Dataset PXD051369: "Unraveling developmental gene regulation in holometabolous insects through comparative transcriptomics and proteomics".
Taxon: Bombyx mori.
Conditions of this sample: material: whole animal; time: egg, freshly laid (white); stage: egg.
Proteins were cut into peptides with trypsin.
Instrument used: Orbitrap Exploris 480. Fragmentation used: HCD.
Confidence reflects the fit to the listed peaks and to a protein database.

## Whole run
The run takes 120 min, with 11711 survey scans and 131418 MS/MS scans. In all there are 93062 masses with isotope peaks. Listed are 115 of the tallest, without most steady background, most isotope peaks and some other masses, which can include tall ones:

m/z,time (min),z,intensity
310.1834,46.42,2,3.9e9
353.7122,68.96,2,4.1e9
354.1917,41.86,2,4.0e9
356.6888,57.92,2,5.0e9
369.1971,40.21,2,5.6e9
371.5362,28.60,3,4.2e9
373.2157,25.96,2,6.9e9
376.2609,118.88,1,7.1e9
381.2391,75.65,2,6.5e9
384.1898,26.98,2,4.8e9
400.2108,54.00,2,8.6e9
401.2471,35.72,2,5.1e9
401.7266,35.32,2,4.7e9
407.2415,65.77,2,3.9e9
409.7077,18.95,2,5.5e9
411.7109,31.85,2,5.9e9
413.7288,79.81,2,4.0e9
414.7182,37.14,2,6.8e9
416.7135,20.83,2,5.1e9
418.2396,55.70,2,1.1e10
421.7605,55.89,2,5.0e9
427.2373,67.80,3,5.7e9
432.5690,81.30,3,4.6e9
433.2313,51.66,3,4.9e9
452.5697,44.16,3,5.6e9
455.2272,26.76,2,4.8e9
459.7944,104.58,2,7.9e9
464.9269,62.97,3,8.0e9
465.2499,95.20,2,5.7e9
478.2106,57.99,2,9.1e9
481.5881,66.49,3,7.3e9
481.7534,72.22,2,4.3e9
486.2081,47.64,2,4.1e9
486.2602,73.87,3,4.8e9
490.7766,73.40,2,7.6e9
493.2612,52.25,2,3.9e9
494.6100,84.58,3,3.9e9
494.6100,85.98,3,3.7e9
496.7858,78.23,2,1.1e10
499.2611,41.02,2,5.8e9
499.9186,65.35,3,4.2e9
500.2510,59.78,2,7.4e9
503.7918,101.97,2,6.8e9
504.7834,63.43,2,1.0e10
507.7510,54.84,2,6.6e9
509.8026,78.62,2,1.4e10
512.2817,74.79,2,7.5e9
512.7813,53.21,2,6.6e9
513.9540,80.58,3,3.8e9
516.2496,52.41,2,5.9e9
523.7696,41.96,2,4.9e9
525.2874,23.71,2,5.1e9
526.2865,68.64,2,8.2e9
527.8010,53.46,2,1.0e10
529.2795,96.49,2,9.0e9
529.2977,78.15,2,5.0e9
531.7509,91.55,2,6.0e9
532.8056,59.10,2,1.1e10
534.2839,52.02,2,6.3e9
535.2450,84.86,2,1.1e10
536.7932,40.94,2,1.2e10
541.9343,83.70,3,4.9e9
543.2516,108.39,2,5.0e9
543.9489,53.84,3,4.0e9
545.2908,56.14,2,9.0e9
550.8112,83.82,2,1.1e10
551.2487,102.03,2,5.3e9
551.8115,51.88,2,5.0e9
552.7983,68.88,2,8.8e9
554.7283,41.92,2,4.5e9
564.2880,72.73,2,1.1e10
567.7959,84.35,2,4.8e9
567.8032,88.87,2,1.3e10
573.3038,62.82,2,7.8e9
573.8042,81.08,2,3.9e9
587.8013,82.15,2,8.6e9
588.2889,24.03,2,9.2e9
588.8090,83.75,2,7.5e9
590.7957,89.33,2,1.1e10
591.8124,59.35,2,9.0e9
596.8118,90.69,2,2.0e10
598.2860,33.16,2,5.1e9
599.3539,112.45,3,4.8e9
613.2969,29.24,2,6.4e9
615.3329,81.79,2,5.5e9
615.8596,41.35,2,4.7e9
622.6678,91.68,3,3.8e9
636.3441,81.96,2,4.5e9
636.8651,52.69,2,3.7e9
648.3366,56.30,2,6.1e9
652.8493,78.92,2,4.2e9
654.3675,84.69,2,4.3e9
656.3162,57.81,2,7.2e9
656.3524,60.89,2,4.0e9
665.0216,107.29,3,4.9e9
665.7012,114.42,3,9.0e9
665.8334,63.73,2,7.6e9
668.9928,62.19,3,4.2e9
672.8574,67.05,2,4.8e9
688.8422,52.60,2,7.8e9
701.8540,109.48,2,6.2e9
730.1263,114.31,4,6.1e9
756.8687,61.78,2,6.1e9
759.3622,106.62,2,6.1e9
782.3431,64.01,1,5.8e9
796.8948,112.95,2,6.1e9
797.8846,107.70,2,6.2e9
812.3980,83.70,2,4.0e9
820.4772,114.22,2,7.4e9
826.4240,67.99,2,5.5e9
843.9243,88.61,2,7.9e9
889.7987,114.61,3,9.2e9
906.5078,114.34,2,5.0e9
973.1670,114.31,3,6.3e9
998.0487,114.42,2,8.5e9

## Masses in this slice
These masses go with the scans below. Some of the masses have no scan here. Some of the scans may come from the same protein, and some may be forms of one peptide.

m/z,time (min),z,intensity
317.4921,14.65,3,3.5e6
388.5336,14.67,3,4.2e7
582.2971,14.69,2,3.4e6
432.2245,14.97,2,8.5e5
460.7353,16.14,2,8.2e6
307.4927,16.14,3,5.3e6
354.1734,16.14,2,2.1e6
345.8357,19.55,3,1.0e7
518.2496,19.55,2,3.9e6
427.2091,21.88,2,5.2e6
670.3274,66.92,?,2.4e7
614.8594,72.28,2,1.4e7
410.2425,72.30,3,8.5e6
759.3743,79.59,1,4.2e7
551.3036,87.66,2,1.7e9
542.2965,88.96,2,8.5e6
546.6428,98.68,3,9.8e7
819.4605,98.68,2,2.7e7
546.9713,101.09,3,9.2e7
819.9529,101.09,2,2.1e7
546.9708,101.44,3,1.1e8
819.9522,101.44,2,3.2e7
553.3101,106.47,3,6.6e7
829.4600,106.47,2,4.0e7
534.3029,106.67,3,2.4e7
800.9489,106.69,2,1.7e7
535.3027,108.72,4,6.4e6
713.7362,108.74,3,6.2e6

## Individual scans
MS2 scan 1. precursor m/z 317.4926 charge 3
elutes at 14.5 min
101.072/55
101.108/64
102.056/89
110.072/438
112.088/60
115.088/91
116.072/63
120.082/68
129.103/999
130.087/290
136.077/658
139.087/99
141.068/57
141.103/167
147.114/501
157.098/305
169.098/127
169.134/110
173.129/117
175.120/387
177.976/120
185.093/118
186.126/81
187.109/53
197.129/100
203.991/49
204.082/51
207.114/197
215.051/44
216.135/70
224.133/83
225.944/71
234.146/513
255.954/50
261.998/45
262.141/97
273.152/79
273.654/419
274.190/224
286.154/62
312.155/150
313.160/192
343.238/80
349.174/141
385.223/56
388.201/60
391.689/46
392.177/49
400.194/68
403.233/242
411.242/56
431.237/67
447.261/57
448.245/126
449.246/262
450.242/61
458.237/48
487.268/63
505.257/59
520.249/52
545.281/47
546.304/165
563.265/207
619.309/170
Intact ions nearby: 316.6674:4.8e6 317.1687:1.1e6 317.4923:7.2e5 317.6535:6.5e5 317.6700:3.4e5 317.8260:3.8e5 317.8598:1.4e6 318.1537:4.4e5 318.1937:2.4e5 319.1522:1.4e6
Peptide call: PAYGDGKDK
Confidence: near certain
Fragment ions: 101.108 -> Imm-K | 129.103 -> y1-H2O | 130.087 -> y1-NH3 | 136.077 -> Imm-Y | 141.103 -> a2 | 147.114 -> y1 | 169.098 -> b2 | 187.109 -> y3-NH3++ | 224.133 -> y4++ | 262.141 -> y2 | 391.689 -> y7++ | 447.261 -> y4 | 619.309 -> y6

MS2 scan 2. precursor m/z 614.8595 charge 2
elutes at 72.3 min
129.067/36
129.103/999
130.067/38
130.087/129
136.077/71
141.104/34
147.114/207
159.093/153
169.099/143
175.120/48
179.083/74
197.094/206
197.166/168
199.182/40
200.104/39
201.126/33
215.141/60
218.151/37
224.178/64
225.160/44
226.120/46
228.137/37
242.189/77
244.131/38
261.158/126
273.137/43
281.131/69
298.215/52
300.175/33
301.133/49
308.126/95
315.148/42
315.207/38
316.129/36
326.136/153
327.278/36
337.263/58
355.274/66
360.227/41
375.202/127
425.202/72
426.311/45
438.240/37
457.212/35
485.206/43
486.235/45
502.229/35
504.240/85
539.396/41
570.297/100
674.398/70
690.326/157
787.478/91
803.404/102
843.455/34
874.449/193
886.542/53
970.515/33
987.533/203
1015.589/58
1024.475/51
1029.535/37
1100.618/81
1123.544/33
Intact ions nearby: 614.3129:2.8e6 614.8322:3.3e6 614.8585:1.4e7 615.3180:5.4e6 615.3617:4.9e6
Peptide call: KLIALWENNK
Confidence: near certain
Fragment ions: 129.103 -> y1-H2O | 130.087 -> y1-NH3 | 147.114 -> y1 | 159.093 -> Imm-W | 224.178 -> b2-H2O | 225.160 -> b2-NH3 | 242.189 -> b2 | 244.131 -> y2-NH3 | 261.158 -> y2 | 298.215 -> LIA internal | 327.278 -> a3 | 337.263 -> b3-H2O | 355.274 -> b3 | 375.202 -> y3 | 426.311 -> b4 | 486.235 -> y4-H2O | 539.396 -> b5 | 690.326 -> y5 | 803.404 -> y6 | 874.449 -> y7 | 970.515 -> y8-NH3 | 987.533 -> y8 | 1100.618 -> y9

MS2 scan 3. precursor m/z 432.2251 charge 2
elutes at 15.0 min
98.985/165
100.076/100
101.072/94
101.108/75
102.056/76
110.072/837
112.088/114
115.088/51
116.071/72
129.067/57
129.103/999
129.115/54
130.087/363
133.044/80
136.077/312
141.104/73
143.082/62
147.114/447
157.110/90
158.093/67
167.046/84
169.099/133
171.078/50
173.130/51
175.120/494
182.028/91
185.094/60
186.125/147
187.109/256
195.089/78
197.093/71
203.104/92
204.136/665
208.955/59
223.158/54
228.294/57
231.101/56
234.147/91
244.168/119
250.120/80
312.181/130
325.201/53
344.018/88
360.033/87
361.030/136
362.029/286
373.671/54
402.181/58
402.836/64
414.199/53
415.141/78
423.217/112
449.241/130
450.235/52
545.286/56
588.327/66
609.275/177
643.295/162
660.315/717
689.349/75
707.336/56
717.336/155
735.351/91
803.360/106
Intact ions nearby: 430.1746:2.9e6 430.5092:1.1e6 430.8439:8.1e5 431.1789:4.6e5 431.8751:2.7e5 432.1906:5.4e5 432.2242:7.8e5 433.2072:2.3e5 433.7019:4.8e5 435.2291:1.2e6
Peptide call: RPAYGDGK
Confidence: near certain
Fragment ions: 101.108 -> Imm-K | 112.088 -> Imm-R-NH3 | 129.103 -> y1-H2O | 129.115 -> a1 | 130.087 -> y1-NH3 | 136.077 -> Imm-Y | 147.114 -> y1 | 186.125 -> y2-H2O | 187.109 -> y2-NH3 | 204.136 -> y2 | 325.201 -> b3 | 423.217 -> prec-H2O++ | 545.286 -> b5 | 660.315 -> b6 | 707.336 -> y7 | 717.336 -> b7

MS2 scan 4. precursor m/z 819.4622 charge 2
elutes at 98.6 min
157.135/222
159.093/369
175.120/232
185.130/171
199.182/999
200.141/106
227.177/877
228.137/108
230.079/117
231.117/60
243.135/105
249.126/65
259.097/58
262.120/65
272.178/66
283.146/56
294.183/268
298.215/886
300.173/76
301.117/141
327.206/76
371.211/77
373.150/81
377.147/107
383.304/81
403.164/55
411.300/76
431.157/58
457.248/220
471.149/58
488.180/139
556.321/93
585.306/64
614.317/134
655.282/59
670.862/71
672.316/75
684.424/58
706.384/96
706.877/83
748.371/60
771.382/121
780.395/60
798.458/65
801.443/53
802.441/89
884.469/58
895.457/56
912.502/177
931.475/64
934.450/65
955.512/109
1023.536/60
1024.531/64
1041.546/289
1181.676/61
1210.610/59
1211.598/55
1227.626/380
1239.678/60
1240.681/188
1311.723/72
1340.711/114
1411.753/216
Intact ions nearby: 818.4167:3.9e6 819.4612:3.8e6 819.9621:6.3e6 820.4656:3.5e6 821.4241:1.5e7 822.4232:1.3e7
Peptide call: LIALWENNKVYFK
Confidence: near certain
Fragment ions: 157.135 -> IA-CO internal | 159.093 -> Imm-W | 185.130 -> IA internal | 199.182 -> a2 | 227.177 -> b2 | 272.178 -> LW-CO internal | 294.183 -> y2 | 298.215 -> b3 | 300.173 -> LW internal | 371.211 -> ALW internal | 383.304 -> a4 | 411.300 -> b4 | 457.248 -> y3 | 556.321 -> y4 | 614.317 -> y9++ | 670.862 -> y10++ | 706.384 -> y11++ | 798.458 -> y6 | 912.502 -> y7 | 1023.536 -> y8-H2O | 1024.531 -> y8-H2O isotope | 1041.546 -> y8 | 1181.676 -> b10 | 1210.610 -> y9-NH3 | 1227.626 -> y9 | 1340.711 -> y10 | 1411.753 -> y11

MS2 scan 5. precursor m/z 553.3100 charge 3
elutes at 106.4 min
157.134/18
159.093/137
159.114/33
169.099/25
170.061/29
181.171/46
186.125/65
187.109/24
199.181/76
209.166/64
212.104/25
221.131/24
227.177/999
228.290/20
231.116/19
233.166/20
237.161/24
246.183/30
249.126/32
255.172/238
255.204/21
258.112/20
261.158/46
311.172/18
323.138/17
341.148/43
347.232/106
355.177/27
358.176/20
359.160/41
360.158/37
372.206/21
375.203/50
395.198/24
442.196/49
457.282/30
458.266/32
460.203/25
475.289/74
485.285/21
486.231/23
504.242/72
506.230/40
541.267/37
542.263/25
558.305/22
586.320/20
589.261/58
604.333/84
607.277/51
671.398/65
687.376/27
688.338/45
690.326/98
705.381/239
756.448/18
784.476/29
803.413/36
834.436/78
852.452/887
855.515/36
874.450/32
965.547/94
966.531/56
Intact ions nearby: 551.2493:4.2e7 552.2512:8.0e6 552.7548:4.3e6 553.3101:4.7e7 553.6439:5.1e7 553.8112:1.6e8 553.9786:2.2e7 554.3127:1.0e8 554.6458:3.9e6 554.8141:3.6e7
Relative to scan 2, this peptide measures about 429.20 Da heavier. The peaks in common include scan 2's y2, y3, y5, y6 and y7. Shifted by that mass: scan 2's b2 to 671.398 (b5 here), b3 to 784.476 (b6 here), b4 to 855.515 (b7 here).
Peptide call: VSWK[Carbamidomethyl]LIALWENNK
Confidence: likely
Fragment ions: 159.093 -> Imm-W | 159.114 -> a2 | 169.099 -> b2-H2O | 187.109 -> b2 | 261.158 -> y2 | 355.177 -> b3-H2O | 358.176 -> y3-NH3 | 375.203 -> y3 | 486.231 -> y4-H2O | 504.242 -> y4 | 558.305 -> b4 | 671.398 -> b5 | 690.326 -> y5 | 784.476 -> b6 | 803.413 -> y6 | 855.515 -> b7 | 874.450 -> y7

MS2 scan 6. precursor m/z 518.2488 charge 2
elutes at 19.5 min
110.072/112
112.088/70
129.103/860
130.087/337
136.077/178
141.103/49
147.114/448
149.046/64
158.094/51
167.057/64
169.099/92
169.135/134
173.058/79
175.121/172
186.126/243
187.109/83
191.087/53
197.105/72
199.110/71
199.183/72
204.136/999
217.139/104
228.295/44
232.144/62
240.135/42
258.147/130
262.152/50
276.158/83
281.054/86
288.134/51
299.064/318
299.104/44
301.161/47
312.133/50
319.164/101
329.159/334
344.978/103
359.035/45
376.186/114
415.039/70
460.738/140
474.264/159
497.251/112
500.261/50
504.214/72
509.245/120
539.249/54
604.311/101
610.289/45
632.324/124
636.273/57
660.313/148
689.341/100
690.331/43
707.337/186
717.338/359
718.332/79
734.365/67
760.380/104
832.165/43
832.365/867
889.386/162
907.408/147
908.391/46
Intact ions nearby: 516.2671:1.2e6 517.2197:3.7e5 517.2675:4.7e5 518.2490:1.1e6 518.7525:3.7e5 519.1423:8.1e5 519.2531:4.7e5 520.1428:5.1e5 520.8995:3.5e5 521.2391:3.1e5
Compared with scan 3, this peptide measures about 172.05 Da heavier. Recurring here: that scan's y1, y2 and y7. Shifted by that mass: scan 3's b3 to 497.251 (b5 here), b5 to 717.338 (b7 here), b6 to 832.365 (b8 here), b7 to 889.386 (b9 here).
Peptide call: DGRPAYGDGK
Confidence: near certain
Fragment ions: 112.088 -> Imm-R-NH3 | 129.103 -> y1-H2O | 130.087 -> y1-NH3 | 136.077 -> Imm-Y | 141.103 -> PA-CO internal | 147.114 -> y1 | 169.099 -> PA internal | 173.058 -> b2 | 186.126 -> y2-H2O | 187.109 -> y2-NH3 | 204.136 -> y2 | 301.161 -> a3 | 312.133 -> b3-NH3 | 319.164 -> y3 | 329.159 -> b3 | 376.186 -> y4 | 460.738 -> y9++ | 497.251 -> b5 | 504.214 -> PAYGD internal | 509.245 -> prec-H2O++ | 539.249 -> y5 | 610.289 -> y6 | 632.324 -> a6 | 660.313 -> b6 | 689.341 -> a7 | 707.337 -> y7 | 717.338 -> b7 | 832.365 -> b8 | 889.386 -> b9

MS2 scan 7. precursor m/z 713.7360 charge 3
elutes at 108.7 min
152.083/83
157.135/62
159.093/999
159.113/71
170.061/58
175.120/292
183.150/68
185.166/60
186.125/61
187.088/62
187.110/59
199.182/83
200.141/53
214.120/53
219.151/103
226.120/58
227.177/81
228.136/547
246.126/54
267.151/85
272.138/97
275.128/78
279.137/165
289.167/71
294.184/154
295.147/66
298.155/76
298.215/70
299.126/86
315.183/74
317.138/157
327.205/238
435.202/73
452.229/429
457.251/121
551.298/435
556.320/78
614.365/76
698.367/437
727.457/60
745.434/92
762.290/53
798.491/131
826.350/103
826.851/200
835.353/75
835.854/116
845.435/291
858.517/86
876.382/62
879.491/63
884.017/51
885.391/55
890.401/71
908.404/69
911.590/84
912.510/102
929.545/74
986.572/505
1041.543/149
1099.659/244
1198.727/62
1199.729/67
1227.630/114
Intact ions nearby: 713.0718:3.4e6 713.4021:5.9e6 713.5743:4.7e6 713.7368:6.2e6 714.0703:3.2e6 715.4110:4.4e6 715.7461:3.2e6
Peptide call: VSWKLIALWENNKVYFK via the M+1 peak
Confidence: near certain
Fragment ions: 159.093 -> Imm-W | 159.113 -> a2 | 187.110 -> b2 | 294.184 -> y2 | 298.215 -> LIA internal | 457.251 -> y3 | 556.320 -> y4 | 614.365 -> b5 | 727.457 -> b6 | 798.491 -> b7 | 911.590 -> b8 | 912.510 -> y7 | 1041.543 -> y8 | 1227.630 -> y9

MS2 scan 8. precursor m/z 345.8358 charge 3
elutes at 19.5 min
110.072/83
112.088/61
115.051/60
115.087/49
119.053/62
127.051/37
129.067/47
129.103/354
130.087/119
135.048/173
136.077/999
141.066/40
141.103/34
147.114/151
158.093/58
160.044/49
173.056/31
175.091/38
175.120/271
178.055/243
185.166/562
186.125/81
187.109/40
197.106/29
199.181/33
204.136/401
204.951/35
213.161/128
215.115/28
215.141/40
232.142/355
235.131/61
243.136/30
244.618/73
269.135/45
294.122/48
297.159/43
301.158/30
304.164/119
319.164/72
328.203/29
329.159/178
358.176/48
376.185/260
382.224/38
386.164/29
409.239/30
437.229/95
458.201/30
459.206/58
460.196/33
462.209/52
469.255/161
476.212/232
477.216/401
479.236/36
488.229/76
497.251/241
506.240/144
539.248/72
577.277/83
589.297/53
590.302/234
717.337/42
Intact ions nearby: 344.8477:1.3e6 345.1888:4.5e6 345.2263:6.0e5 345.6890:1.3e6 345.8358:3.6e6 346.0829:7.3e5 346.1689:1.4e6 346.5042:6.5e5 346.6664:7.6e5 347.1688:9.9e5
Same neutral mass as scan 6, at another charge and at about the same time. Recurring here: scan 6's b3, b5, b7, y1, y2, y3, y4 and y5.
Peptide call: DGRPAYGDGK
Confidence: near certain
Fragment ions: 112.088 -> Imm-R-NH3 | 129.103 -> y1-H2O | 130.087 -> y1-NH3 | 136.077 -> Imm-Y | 147.114 -> y1 | 173.056 -> b2 | 186.125 -> y2-H2O | 187.109 -> y2-NH3 | 204.136 -> y2 | 319.164 -> y3 | 329.159 -> b3 | 358.176 -> y4-H2O | 376.185 -> y4 | 382.224 -> GRPA internal | 469.255 -> a5 | 479.236 -> b5-H2O | 497.251 -> b5 | 539.248 -> y5 | 717.337 -> b7

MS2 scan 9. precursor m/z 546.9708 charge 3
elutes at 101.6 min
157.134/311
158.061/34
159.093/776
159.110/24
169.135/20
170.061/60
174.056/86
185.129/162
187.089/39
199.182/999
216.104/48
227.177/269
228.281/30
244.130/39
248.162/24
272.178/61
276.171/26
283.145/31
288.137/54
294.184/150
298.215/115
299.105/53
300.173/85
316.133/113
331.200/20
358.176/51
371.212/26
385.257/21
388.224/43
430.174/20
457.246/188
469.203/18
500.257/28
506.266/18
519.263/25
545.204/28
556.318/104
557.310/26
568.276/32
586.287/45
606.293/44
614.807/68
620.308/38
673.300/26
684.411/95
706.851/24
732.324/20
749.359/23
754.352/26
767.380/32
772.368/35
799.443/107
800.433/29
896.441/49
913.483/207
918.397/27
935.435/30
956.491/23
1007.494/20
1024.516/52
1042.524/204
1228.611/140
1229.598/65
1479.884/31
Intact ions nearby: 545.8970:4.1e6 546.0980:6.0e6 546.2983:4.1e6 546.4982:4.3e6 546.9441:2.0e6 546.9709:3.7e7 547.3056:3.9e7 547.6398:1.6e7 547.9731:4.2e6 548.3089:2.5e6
Compared with scan 4, the neutral mass is about 0.98 Da heavier. Recurring here: that scan's b2, b3, y2, y3 and y4. Moved by the same mass, divided by the ion's charge: scan 4's y6 to 799.443, y7 to 913.483, y8 to 1042.524, y9 to 1228.611, y9++ to 614.807.
Peptide call: LIALWENN[Deamidated]KVYFK
Confidence: very likely
Fragment ions: 157.134 -> IA-CO internal | 159.093 -> Imm-W | 185.129 -> IA internal | 199.182 -> a2 | 227.177 -> b2 | 244.130 -> N[Deamidated]K internal | 272.178 -> LW-CO internal | 276.171 -> y2-H2O | 288.137 -> WE-CO internal | 294.184 -> y2 | 298.215 -> b3 | 300.173 -> LW internal | 316.133 -> WE internal | 358.176 -> NN[Deamidated]K internal | 371.212 -> ALW internal | 430.174 -> WEN internal | 457.246 -> y3 | 500.257 -> ALWE internal | 506.266 -> N[Deamidated]KVY internal | 545.204 -> WENN[Deamidated] internal | 556.318 -> y4 | 606.293 -> y9-NH3++ | 614.807 -> y9++ | 684.411 -> y5 | 799.443 -> y6 | 913.483 -> y7 | 1024.516 -> y8-H2O | 1042.524 -> y8 | 1228.611 -> y9

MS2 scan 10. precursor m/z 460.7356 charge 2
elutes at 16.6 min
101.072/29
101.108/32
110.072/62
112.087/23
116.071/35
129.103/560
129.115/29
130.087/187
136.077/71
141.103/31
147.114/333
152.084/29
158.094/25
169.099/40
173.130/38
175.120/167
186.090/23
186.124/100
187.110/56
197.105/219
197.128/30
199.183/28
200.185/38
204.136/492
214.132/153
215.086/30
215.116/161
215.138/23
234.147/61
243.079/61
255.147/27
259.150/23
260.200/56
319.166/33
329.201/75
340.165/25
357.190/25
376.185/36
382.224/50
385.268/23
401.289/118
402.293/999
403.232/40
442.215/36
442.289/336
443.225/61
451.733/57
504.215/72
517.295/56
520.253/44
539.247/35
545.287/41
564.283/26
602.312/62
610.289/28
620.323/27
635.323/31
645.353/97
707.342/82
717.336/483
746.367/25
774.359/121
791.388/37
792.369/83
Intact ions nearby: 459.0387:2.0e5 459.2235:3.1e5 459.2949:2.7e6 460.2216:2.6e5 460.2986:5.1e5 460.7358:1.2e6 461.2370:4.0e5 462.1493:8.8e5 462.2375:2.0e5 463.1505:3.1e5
Compared with scan 3, this peptide measures about 57.02 Da heavier. The peaks in common include scan 3's y1, y2 and y7. Moved by the same mass: scan 3's b3 to 382.224 (b4 here), b5 to 602.312 (b6 here), b6 to 717.336 (b7 here), b7 to 774.359 (b8 here).
Peptide call: GRPAYGDGK
Confidence: near certain
Fragment ions: 101.108 -> Imm-K | 112.087 -> Imm-R-NH3 | 129.103 -> y1-H2O | 129.115 -> Imm-R | 130.087 -> y1-NH3 | 136.077 -> Imm-Y | 147.114 -> y1 | 186.124 -> y2-H2O | 187.110 -> y2-NH3 | 197.105 -> b2-NH3 | 204.136 -> y2 | 214.132 -> b2 | 319.166 -> y3 | 376.185 -> y4 | 382.224 -> b4 | 451.733 -> prec-H2O++ | 504.215 -> PAYGD internal | 517.295 -> a5 | 539.247 -> y5 | 545.287 -> b5 | 602.312 -> b6 | 610.289 -> y6 | 707.342 -> y7 | 717.336 -> b7 | 746.367 -> a8 | 774.359 -> b8

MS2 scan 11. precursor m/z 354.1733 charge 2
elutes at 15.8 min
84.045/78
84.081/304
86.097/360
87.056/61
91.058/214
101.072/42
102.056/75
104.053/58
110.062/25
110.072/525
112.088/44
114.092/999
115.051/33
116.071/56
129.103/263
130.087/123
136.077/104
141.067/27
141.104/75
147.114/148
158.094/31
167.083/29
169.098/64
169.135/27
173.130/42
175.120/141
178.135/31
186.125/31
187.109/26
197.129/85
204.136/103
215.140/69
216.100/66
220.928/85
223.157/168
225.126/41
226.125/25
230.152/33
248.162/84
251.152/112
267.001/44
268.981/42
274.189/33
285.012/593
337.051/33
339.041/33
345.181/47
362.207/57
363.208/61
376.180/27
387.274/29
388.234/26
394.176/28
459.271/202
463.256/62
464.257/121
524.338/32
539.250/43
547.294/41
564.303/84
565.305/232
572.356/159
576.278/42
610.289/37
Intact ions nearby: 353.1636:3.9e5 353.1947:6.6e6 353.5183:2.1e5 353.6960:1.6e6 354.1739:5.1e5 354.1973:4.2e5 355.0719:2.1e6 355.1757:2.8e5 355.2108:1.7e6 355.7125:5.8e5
Against scan 3, the neutral mass is about 156.10 Da lighter. Recurring here: scan 3's y1 and y2. Moved by the same mass: that scan's b3 to 169.098 (b2 here).
Peptide call: PAYGDGK
Confidence: likely
Fragment ions: 84.081 -> Imm-K-NH3 | 129.103 -> y1-H2O | 130.087 -> y1-NH3 | 136.077 -> Imm-Y | 141.104 -> a2 | 147.114 -> y1 | 169.098 -> b2 | 186.125 -> y2-H2O | 187.109 -> y2-NH3 | 204.136 -> y2 | 539.250 -> y5 | 610.289 -> y6

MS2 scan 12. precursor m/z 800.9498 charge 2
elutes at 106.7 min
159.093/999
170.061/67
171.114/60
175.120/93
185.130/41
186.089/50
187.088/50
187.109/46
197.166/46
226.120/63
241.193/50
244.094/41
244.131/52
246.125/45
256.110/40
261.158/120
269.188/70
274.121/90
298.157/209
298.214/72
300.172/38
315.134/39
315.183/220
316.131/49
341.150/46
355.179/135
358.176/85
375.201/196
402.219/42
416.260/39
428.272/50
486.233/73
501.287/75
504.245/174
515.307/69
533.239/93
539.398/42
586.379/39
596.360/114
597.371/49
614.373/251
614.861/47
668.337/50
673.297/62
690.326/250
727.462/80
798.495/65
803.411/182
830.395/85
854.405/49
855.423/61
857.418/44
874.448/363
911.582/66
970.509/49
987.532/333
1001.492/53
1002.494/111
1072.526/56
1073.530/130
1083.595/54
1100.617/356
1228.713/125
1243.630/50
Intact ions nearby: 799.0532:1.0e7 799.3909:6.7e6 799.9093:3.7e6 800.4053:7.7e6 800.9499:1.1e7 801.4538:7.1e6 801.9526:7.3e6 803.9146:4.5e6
Compared with scan 2, the neutral mass is about 372.18 Da heavier. Shared peaks include scan 2's y2, y3, y5, y6, y7, y8 and y9. Shifted by that mass: that scan's b2 to 614.373 (b5 here), b3 to 727.462 (b6 here), b4 to 798.495 (b7 here), b5 to 911.582 (b8 here).
Peptide call: VSWKLIALWENNK
Confidence: near certain
Fragment ions: 159.093 -> Imm-W | 185.130 -> IA internal | 187.109 -> b2 | 244.094 -> EN internal | 244.131 -> y2-NH3 | 246.125 -> SW-CO internal | 256.110 -> SW-H2O internal | 261.158 -> y2 | 274.121 -> SW internal | 298.214 -> LIA internal | 300.172 -> LW internal | 315.183 -> WK internal | 316.131 -> WE internal | 355.179 -> b3-H2O | 358.176 -> y3-NH3 | 375.201 -> y3 | 402.219 -> SWK internal | 428.272 -> WKL internal | 486.233 -> y4-H2O | 501.287 -> b4 | 504.245 -> y4 | 586.379 -> a5 | 596.360 -> b5-H2O | 614.373 -> b5 | 614.861 -> y10++ | 673.297 -> y5-NH3 | 690.326 -> y5 | 727.462 -> b6 | 798.495 -> b7 | 803.411 -> y6 | 857.418 -> y7-NH3 | 874.448 -> y7 | 911.582 -> b8 | 970.509 -> y8-NH3 | 987.532 -> y8 | 1083.595 -> y9-NH3 | 1100.617 -> y9 | 1228.713 -> y10

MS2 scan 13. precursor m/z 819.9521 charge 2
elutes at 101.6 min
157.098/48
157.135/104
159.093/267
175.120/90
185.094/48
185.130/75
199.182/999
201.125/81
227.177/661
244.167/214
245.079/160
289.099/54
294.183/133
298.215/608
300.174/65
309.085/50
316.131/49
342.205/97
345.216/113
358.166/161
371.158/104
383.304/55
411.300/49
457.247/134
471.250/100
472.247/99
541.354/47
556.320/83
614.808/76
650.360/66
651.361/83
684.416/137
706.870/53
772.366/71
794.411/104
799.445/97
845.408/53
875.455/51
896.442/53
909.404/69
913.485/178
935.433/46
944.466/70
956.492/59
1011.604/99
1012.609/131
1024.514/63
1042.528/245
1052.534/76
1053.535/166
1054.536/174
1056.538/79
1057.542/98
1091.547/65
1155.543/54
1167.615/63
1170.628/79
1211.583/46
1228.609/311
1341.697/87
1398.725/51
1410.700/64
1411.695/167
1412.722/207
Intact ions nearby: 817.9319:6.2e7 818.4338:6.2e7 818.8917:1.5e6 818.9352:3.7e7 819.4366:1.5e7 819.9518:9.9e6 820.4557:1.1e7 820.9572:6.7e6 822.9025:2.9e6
The same neutral mass as scan 9, in a different charge state and at about the same time. The peaks in common include scan 9's y3, y4, y5, y6, y7, y8, y9 and y9++.
Peptide call: LIALWENN[Deamidated]KVYFK
Confidence: very likely
Fragment ions: 157.135 -> IA-CO internal | 159.093 -> Imm-W | 185.130 -> IA internal | 199.182 -> a2 | 227.177 -> b2 | 294.183 -> y2 | 298.215 -> b3 | 300.174 -> LW internal | 316.131 -> WE internal | 383.304 -> a4 | 411.300 -> b4 | 457.247 -> y3 | 556.320 -> y4 | 614.808 -> y9++ | 684.416 -> y5 | 706.870 -> y11++ | 799.445 -> y6 | 913.485 -> y7 | 1024.514 -> y8-H2O | 1042.528 -> y8 | 1211.583 -> y9-NH3 | 1228.609 -> y9 | 1341.697 -> y10 | 1412.722 -> y11

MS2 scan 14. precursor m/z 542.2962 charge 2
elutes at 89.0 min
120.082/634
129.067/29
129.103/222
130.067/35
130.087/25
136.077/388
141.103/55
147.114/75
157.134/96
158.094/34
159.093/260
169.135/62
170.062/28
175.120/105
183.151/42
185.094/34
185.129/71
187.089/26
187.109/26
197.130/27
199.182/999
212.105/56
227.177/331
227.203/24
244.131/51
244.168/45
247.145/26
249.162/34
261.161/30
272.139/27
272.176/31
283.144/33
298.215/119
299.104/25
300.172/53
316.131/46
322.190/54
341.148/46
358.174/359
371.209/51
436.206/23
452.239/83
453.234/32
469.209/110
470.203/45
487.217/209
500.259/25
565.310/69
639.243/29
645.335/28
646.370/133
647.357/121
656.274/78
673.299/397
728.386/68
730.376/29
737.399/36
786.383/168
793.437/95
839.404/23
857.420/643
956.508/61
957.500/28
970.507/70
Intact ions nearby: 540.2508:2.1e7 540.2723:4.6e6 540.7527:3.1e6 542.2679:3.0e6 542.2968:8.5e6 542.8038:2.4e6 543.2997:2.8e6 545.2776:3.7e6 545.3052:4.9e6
Against scan 4, this peptide measures about 554.33 Da lighter. The peaks in common include that scan's b2 and b3. Moved by the same mass: scan 4's y7 to 358.174 (y3 here), y8 to 487.217 (y4 here), y9 to 673.299 (y5 here), y10 to 786.383 (y6 here), y11 to 857.420 (y7 here).
Peptide call: LIALWEN[Ammonia-loss]NK
Confidence: toss-up
Could also be: LIALWENN[Ammonia-loss]K [long shot]
Fragment ions (best match): 129.103 -> y1-H2O | 130.087 -> y1-NH3 | 147.114 -> y1 | 157.134 -> IA-CO internal | 159.093 -> Imm-W | 185.129 -> IA internal | 199.182 -> a2 | 227.177 -> b2 | 244.131 -> y2-NH3 | 261.161 -> y2 | 272.176 -> LW-CO internal | 298.215 -> b3 | 300.172 -> LW internal | 316.131 -> WE internal | 341.148 -> y3-NH3 | 358.174 -> y3 | 371.209 -> ALW internal | 469.209 -> y4-H2O | 487.217 -> y4 | 656.274 -> y5-NH3 | 673.299 -> y5 | 786.383 -> y6 | 839.404 -> y7-H2O | 857.420 -> y7 | 970.507 -> y8

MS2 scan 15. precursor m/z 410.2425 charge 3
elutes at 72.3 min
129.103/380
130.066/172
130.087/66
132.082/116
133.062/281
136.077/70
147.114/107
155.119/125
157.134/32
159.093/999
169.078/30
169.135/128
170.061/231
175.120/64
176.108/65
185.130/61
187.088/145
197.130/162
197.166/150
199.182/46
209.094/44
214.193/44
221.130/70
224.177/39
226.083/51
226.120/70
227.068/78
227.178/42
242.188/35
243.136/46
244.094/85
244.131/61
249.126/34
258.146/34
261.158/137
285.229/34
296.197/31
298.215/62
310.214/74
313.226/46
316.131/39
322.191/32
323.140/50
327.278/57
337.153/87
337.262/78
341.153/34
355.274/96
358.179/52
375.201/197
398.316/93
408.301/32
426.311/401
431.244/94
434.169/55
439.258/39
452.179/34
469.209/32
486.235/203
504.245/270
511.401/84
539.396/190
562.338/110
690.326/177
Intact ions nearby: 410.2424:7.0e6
The same neutral mass as scan 2, at another charge and at about the same time. The peaks in common include that scan's b2, b3, b4, b5, y1, y2, y3 and y5.
Peptide call: KLIALWENNK
Confidence: near certain
Fragment ions: 129.103 -> y1-H2O | 130.087 -> y1-NH3 | 147.114 -> y1 | 157.134 -> IA-CO internal | 159.093 -> Imm-W | 169.135 -> b3-H2O++ | 185.130 -> IA internal | 199.182 -> LI-CO internal | 214.193 -> a2 | 224.177 -> b2-H2O | 226.083 -> EN-H2O internal | 227.178 -> LI internal | 242.188 -> b2 | 244.094 -> EN internal | 244.131 -> y2-NH3 | 261.158 -> y2 | 298.215 -> LIA internal | 316.131 -> WE internal | 327.278 -> a3 | 337.153 -> y5-NH3++ | 337.262 -> b3-H2O | 355.274 -> b3 | 358.179 -> y3-NH3 | 375.201 -> y3 | 398.316 -> a4 | 408.301 -> b4-H2O | 426.311 -> b4 | 486.235 -> y4-H2O | 504.245 -> y4 | 511.401 -> a5 | 539.396 -> b5 | 690.326 -> y5

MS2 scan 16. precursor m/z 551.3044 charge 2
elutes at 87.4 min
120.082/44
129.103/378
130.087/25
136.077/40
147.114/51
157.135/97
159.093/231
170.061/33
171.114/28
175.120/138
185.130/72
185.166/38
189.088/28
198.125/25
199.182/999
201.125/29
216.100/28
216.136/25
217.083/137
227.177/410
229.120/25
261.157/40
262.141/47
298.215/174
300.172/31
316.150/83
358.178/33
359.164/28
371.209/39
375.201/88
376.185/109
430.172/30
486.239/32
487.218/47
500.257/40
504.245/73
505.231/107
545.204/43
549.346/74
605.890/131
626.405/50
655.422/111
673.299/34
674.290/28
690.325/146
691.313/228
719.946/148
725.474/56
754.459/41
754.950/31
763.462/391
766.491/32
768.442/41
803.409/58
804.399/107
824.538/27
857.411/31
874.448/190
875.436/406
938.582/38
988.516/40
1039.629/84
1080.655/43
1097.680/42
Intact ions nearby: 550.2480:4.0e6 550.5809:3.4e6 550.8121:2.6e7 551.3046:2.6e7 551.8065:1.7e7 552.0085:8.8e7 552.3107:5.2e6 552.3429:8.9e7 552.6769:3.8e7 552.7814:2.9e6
Relative to scan 13, the neutral mass is about 537.30 Da lighter. Recurring here: that scan's b2 and b3. Moved by the same mass: scan 13's y7 to 376.185 (y3 here), y8 to 505.231 (y4 here), y9 to 691.313 (y5 here), y10 to 804.399 (y6 here), y11 to 875.436 (y7 here).
Peptide call: LIALWENN[Deamidated]K
Confidence: toss-up
Could also be: LIALWEN[Deamidated]NK [long shot]
Fragment ions (best match): 129.103 -> y1-H2O | 130.087 -> y1-NH3 | 147.114 -> y1 | 157.135 -> IA-CO internal | 159.093 -> Imm-W | 185.130 -> IA internal | 199.182 -> a2 | 227.177 -> b2 | 262.141 -> y2 | 298.215 -> b3 | 300.172 -> LW internal | 358.178 -> y3-H2O | 359.164 -> y3-NH3 | 371.209 -> ALW internal | 376.185 -> y3 | 430.172 -> WEN internal | 487.218 -> y4-H2O | 500.257 -> ALWE internal | 505.231 -> y4 | 545.204 -> WENN[Deamidated] internal | 673.299 -> y5-H2O | 674.290 -> y5-NH3 | 691.313 -> y5 | 804.399 -> y6 | 857.411 -> y7-H2O | 875.436 -> y7 | 988.516 -> y8

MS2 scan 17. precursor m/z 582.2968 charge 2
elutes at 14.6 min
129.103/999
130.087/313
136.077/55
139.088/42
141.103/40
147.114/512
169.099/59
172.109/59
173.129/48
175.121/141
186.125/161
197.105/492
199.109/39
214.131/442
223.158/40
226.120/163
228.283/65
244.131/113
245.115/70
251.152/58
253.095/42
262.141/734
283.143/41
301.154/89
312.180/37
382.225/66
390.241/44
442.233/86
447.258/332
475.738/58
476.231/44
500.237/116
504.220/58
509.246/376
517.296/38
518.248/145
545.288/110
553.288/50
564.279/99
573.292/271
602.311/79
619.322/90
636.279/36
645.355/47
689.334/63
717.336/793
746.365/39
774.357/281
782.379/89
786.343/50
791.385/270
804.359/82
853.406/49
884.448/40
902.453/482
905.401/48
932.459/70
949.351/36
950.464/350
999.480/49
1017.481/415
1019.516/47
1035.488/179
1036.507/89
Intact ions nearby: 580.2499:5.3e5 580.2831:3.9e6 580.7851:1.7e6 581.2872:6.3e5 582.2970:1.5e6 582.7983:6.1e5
Compared with scan 1, the neutral mass is about 213.12 Da heavier. Shared peaks include scan 1's y1, y2 and y4. Shifted by that mass: that scan's b2 to 382.225 (b4 here).
Peptide call: GRPAYGDGKDK
Confidence: near certain
Fragment ions: 129.103 -> y1-H2O | 130.087 -> y1-NH3 | 136.077 -> Imm-Y | 141.103 -> PA-CO internal | 147.114 -> y1 | 169.099 -> PA internal | 186.125 -> GK internal | 197.105 -> b2-NH3 | 214.131 -> b2 | 244.131 -> y2-H2O | 245.115 -> y2-NH3 | 262.141 -> y2 | 301.154 -> y6-H2O++ | 382.225 -> b4 | 390.241 -> y3 | 447.258 -> y4 | 475.738 -> y9++ | 500.237 -> b10-H2O++ | 509.246 -> b10++ | 545.288 -> b5 | 573.292 -> prec-H2O++ | 602.311 -> b6 | 717.336 -> b7 | 746.365 -> a8 | 774.357 -> b8 | 782.379 -> y7 | 853.406 -> y8 | 884.448 -> b9-H2O | 902.453 -> b9 | 932.459 -> y9-H2O | 950.464 -> y9 | 999.480 -> b10-H2O | 1017.481 -> b10

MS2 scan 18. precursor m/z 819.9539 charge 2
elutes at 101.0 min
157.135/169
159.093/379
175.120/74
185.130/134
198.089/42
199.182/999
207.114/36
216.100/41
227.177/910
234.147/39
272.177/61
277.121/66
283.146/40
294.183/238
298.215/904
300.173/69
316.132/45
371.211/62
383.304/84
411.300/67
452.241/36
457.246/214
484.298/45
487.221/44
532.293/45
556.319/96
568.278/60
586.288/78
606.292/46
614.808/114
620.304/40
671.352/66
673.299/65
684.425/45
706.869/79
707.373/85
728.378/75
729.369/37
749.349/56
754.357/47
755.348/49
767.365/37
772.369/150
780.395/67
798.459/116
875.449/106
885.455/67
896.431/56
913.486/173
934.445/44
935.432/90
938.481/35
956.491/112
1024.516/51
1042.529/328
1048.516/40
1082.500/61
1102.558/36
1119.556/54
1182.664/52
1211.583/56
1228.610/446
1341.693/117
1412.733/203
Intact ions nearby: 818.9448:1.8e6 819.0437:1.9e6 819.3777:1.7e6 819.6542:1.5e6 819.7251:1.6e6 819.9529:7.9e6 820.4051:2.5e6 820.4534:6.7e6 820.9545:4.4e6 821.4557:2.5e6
Same neutral mass as scan 9, in a different charge state. A modification may sit on another residue here, which would move the fragments between the two sites. Shared peaks include that scan's b3, y2, y3, y4, y7, y8, y9 and y9++.
Peptide call: LIALWEN[Deamidated]NKVYFK
Confidence: very likely
Could also be: LIALWENN[Deamidated]KVYFK [long shot]
Fragment ions (best match): 157.135 -> IA-CO internal | 159.093 -> Imm-W | 185.130 -> IA internal | 199.182 -> a2 | 227.177 -> b2 | 272.177 -> LW-CO internal | 294.183 -> y2 | 298.215 -> b3 | 300.173 -> LW internal | 316.132 -> WE internal | 371.211 -> ALW internal | 383.304 -> a4 | 411.300 -> b4 | 457.246 -> y3 | 484.298 -> IALW internal | 487.221 -> EN[Deamidated]NK internal | 556.319 -> y4 | 606.292 -> y9-NH3++ | 614.808 -> y9++ | 671.352 -> y10++ | 706.869 -> y11++ | 707.373 -> y11++ isotope | 798.459 -> y6 | 913.486 -> y7 | 1024.516 -> y8-H2O | 1042.529 -> y8 | 1182.664 -> b10 | 1211.583 -> y9-NH3 | 1228.610 -> y9 | 1341.693 -> y10 | 1412.733 -> y11

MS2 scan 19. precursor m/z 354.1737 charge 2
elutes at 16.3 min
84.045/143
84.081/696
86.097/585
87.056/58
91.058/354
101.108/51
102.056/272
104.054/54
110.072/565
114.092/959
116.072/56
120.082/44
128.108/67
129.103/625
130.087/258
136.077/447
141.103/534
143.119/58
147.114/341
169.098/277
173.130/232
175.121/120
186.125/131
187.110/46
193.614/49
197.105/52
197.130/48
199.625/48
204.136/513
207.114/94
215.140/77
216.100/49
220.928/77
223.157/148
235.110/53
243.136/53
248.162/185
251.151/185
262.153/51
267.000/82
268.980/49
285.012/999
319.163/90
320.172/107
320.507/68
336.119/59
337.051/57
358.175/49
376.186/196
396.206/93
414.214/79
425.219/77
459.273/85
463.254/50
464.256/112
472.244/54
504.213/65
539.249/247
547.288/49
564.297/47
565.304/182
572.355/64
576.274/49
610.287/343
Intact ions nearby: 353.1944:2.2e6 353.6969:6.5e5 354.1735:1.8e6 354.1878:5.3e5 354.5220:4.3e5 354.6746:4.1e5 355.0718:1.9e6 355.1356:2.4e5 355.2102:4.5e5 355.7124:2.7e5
Relative to scan 3, the neutral mass is about 156.10 Da lighter. Shared peaks include scan 3's y1 and y2. Shifted by that mass: that scan's b3 to 169.098 (b2 here), b6 to 504.213 (b5 here).
Peptide call: PAYGDGK
Confidence: near certain
Fragment ions: 84.081 -> Imm-K-NH3 | 101.108 -> Imm-K | 129.103 -> y1-H2O | 130.087 -> y1-NH3 | 136.077 -> Imm-Y | 141.103 -> a2 | 147.114 -> y1 | 169.098 -> b2 | 186.125 -> y2-H2O | 187.110 -> y2-NH3 | 204.136 -> y2 | 319.163 -> y3 | 336.119 -> YGD internal | 358.175 -> y4-H2O | 376.186 -> y4 | 504.213 -> b5 | 539.249 -> y5 | 610.287 -> y6

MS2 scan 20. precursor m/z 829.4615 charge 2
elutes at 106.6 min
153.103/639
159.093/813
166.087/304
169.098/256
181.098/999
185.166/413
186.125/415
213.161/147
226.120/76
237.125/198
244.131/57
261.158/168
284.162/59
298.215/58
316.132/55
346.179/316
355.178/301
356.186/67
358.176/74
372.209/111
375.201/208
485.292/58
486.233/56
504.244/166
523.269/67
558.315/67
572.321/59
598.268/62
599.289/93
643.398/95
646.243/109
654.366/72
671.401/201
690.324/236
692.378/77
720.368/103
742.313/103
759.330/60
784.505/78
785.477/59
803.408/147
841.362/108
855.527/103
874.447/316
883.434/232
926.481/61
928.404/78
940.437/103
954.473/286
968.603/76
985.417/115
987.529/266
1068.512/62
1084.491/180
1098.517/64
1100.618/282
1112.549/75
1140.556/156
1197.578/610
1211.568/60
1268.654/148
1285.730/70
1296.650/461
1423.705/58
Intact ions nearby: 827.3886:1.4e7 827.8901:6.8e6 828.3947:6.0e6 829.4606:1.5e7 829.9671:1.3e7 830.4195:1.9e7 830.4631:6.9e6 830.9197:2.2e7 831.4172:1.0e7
Relative to scan 12, the neutral mass is about 57.02 Da heavier. The peaks in common include that scan's y2, y3, y4, y5, y6, y7, y8 and y9. Moved by the same mass: that scan's b8 to 968.603, y10 to 1285.730.
Peptide call: VSWK[Carbamidomethyl]LIALWENNK
Confidence: very likely
Fragment ions: 159.093 -> Imm-W | 169.098 -> b2-H2O | 244.131 -> y2-NH3 | 261.158 -> y2 | 298.215 -> LIA internal | 355.178 -> b3-H2O | 358.176 -> y3-NH3 | 375.201 -> y3 | 485.292 -> WK[Carbamidomethyl]L internal | 486.233 -> y4-H2O | 504.244 -> y4 | 572.321 -> SWK[Carbamidomethyl]L internal | 654.366 -> b5-NH3 | 690.324 -> y5 | 803.408 -> y6 | 874.447 -> y7 | 968.603 -> b8 | 987.529 -> y8 | 1100.618 -> y9 | 1285.730 -> y10

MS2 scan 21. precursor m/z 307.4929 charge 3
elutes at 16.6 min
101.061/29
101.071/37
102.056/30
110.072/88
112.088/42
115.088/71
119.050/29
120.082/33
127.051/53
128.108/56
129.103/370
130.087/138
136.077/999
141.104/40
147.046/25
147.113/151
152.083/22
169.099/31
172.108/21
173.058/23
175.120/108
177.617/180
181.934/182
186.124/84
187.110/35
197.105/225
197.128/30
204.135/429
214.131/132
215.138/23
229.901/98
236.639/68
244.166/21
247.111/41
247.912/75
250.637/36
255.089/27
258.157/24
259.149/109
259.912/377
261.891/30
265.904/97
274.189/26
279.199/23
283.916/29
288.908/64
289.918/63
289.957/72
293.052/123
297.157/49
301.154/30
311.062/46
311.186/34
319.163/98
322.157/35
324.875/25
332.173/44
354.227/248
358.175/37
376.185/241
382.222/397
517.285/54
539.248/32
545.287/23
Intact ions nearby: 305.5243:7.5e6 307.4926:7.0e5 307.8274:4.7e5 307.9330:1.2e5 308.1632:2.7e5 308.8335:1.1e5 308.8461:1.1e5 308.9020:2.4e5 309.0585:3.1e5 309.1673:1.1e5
Same neutral mass as scan 10, at another charge and at about the same time. Shared peaks include scan 10's b2, b4, b5, y1, y2, y3, y4 and y5.
Peptide call: GRPAYGDGK
Confidence: near certain
Fragment ions: 112.088 -> Imm-R-NH3 | 129.103 -> y1-H2O | 130.087 -> y1-NH3 | 136.077 -> Imm-Y | 141.104 -> PA-CO internal | 147.113 -> y1 | 169.099 -> PA internal | 173.058 -> GD internal | 186.124 -> y2-H2O | 187.110 -> y2-NH3 | 197.105 -> b2-NH3 | 204.135 -> y2 | 214.131 -> b2 | 301.154 -> y3-H2O | 311.186 -> b3 | 319.163 -> y3 | 354.227 -> a4 | 358.175 -> y4-H2O | 376.185 -> y4 | 382.222 -> b4 | 539.248 -> y5 | 545.287 -> b5

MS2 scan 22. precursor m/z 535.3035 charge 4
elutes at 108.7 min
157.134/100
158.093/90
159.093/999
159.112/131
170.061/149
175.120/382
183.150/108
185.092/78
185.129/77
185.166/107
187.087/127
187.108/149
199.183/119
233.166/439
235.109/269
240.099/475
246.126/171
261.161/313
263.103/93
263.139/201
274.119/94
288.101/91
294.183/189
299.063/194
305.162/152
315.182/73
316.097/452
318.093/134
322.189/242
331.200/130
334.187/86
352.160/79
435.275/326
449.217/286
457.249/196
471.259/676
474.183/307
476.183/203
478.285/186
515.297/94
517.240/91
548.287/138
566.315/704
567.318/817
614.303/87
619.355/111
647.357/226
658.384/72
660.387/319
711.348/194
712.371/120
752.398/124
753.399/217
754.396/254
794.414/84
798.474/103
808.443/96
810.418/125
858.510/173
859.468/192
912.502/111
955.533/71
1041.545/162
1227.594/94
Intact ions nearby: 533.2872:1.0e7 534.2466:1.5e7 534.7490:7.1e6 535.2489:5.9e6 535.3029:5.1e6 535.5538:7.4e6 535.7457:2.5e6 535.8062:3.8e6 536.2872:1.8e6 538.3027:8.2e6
Relative to scan 4, the neutral mass is about 500.28 Da heavier. The peaks in common include that scan's y2, y3, y7, y8 and y9++. Moved by the same mass: that scan's b3 to 798.474 (b7 here).
Peptide call: VSWKLIALWENNKVYFK
Confidence: near certain
Fragment ions: 159.093 -> Imm-W | 159.112 -> a2 | 187.108 -> b2 | 294.183 -> y2 | 457.249 -> y3 | 471.259 -> y11+++ | 515.297 -> SWKL internal | 614.303 -> y9++ | 754.396 -> y12-NH3++ | 798.474 -> b7 | 912.502 -> y7 | 1041.545 -> y8 | 1227.594 -> y9

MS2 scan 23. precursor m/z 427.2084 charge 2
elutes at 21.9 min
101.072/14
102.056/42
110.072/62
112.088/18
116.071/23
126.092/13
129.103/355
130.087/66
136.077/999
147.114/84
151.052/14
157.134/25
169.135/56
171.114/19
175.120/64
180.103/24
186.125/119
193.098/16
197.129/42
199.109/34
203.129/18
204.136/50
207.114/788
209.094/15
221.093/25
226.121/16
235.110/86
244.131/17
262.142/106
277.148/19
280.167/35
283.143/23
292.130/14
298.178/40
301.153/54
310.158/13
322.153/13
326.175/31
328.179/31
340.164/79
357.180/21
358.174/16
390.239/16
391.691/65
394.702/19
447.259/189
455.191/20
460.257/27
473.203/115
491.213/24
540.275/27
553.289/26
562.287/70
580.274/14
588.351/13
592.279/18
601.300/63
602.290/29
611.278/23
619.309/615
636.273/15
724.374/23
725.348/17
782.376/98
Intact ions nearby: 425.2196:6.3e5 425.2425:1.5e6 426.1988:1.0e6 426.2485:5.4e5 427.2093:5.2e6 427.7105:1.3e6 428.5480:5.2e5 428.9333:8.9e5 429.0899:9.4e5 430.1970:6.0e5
Against scan 1, this peptide measures about 97.05 Da lighter. Recurring here: scan 1's y1, y2, y4, y6 and y7++.
Peptide call: AYGDGKDK
Confidence: near certain
Fragment ions: 129.103 -> y1-H2O | 130.087 -> y1-NH3 | 136.077 -> Imm-Y | 147.114 -> y1 | 186.125 -> GK internal | 193.098 -> YG-CO internal | 207.114 -> a2 | 221.093 -> YG internal | 235.110 -> b2 | 244.131 -> y2-H2O | 262.142 -> y2 | 292.130 -> b3 | 301.153 -> y6-H2O++ | 310.158 -> y6++ | 358.174 -> GDGK internal | 390.239 -> y3 | 391.691 -> y7++ | 447.259 -> y4 | 562.287 -> y5 | 592.279 -> b6 | 601.300 -> y6-H2O | 619.309 -> y6 | 782.376 -> y7

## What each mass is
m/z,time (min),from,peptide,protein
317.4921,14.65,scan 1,PAYGDGKDK,LP3
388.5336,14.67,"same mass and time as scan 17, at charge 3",GRPAYGDGKDK,LP3
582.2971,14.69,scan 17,GRPAYGDGKDK,LP3
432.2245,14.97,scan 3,RPAYGDGK,LP3
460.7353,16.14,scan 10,GRPAYGDGK,LP3
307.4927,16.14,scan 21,GRPAYGDGK,LP3
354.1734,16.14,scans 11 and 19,PAYGDGK,LP3
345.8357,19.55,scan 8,DGRPAYGDGK,LP3
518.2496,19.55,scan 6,DGRPAYGDGK,LP3
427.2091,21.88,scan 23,AYGDGKDK,LP3
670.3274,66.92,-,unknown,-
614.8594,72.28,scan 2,KLIALWENNK,LP3 (or a close relative)
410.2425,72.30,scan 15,KLIALWENNK,LP3 (or a close relative)
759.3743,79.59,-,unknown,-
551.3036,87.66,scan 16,LIALWENN[Deamidated]K (site uncertain),LP3 (or a close relative)
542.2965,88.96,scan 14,LIALWEN[Ammonia-loss]NK (uncertain),"LP3 (or a close relative), if the peptide is right"
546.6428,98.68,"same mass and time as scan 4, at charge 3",LIALWENNKVYFK,LP3 (or a close relative)
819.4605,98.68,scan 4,LIALWENNKVYFK,LP3 (or a close relative)
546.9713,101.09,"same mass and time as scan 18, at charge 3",LIALWEN[Deamidated]NKVYFK (site uncertain),LP3 (or a close relative)
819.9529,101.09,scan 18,LIALWEN[Deamidated]NKVYFK (site uncertain),LP3 (or a close relative)
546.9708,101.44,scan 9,LIALWENN[Deamidated]KVYFK,LP3 (or a close relative)
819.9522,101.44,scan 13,LIALWENN[Deamidated]KVYFK,LP3 (or a close relative)
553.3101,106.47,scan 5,VSWK[Carbamidomethyl]LIALWENNK (uncertain),"LP3 (or a close relative), if the peptide is right"
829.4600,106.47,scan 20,VSWK[Carbamidomethyl]LIALWENNK,LP3 (or a close relative)
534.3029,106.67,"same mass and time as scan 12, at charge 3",VSWKLIALWENNK,LP3 (or a close relative)
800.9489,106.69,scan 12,VSWKLIALWENNK,LP3 (or a close relative)
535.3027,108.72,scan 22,VSWKLIALWENNKVYFK,LP3 (or a close relative)
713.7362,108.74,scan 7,VSWKLIALWENNKVYFK via the M+1 peak,LP3 (or a close relative)

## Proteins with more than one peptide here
- Scans 1, 2, 3, 4, 6, 7, 8, 9, 10, 12, 13, 15, 16, 17, 18, 19, 20, 21, 22 and 23: 12 peptides of Low molecular mass lipoprotein 3 (LP3, Q00802). These scans cover residues 128-139 and 144-160 of its 256 residues. 5 of the peptides could also come from a close relative. Scans 5, 11 and 14 may belong here too.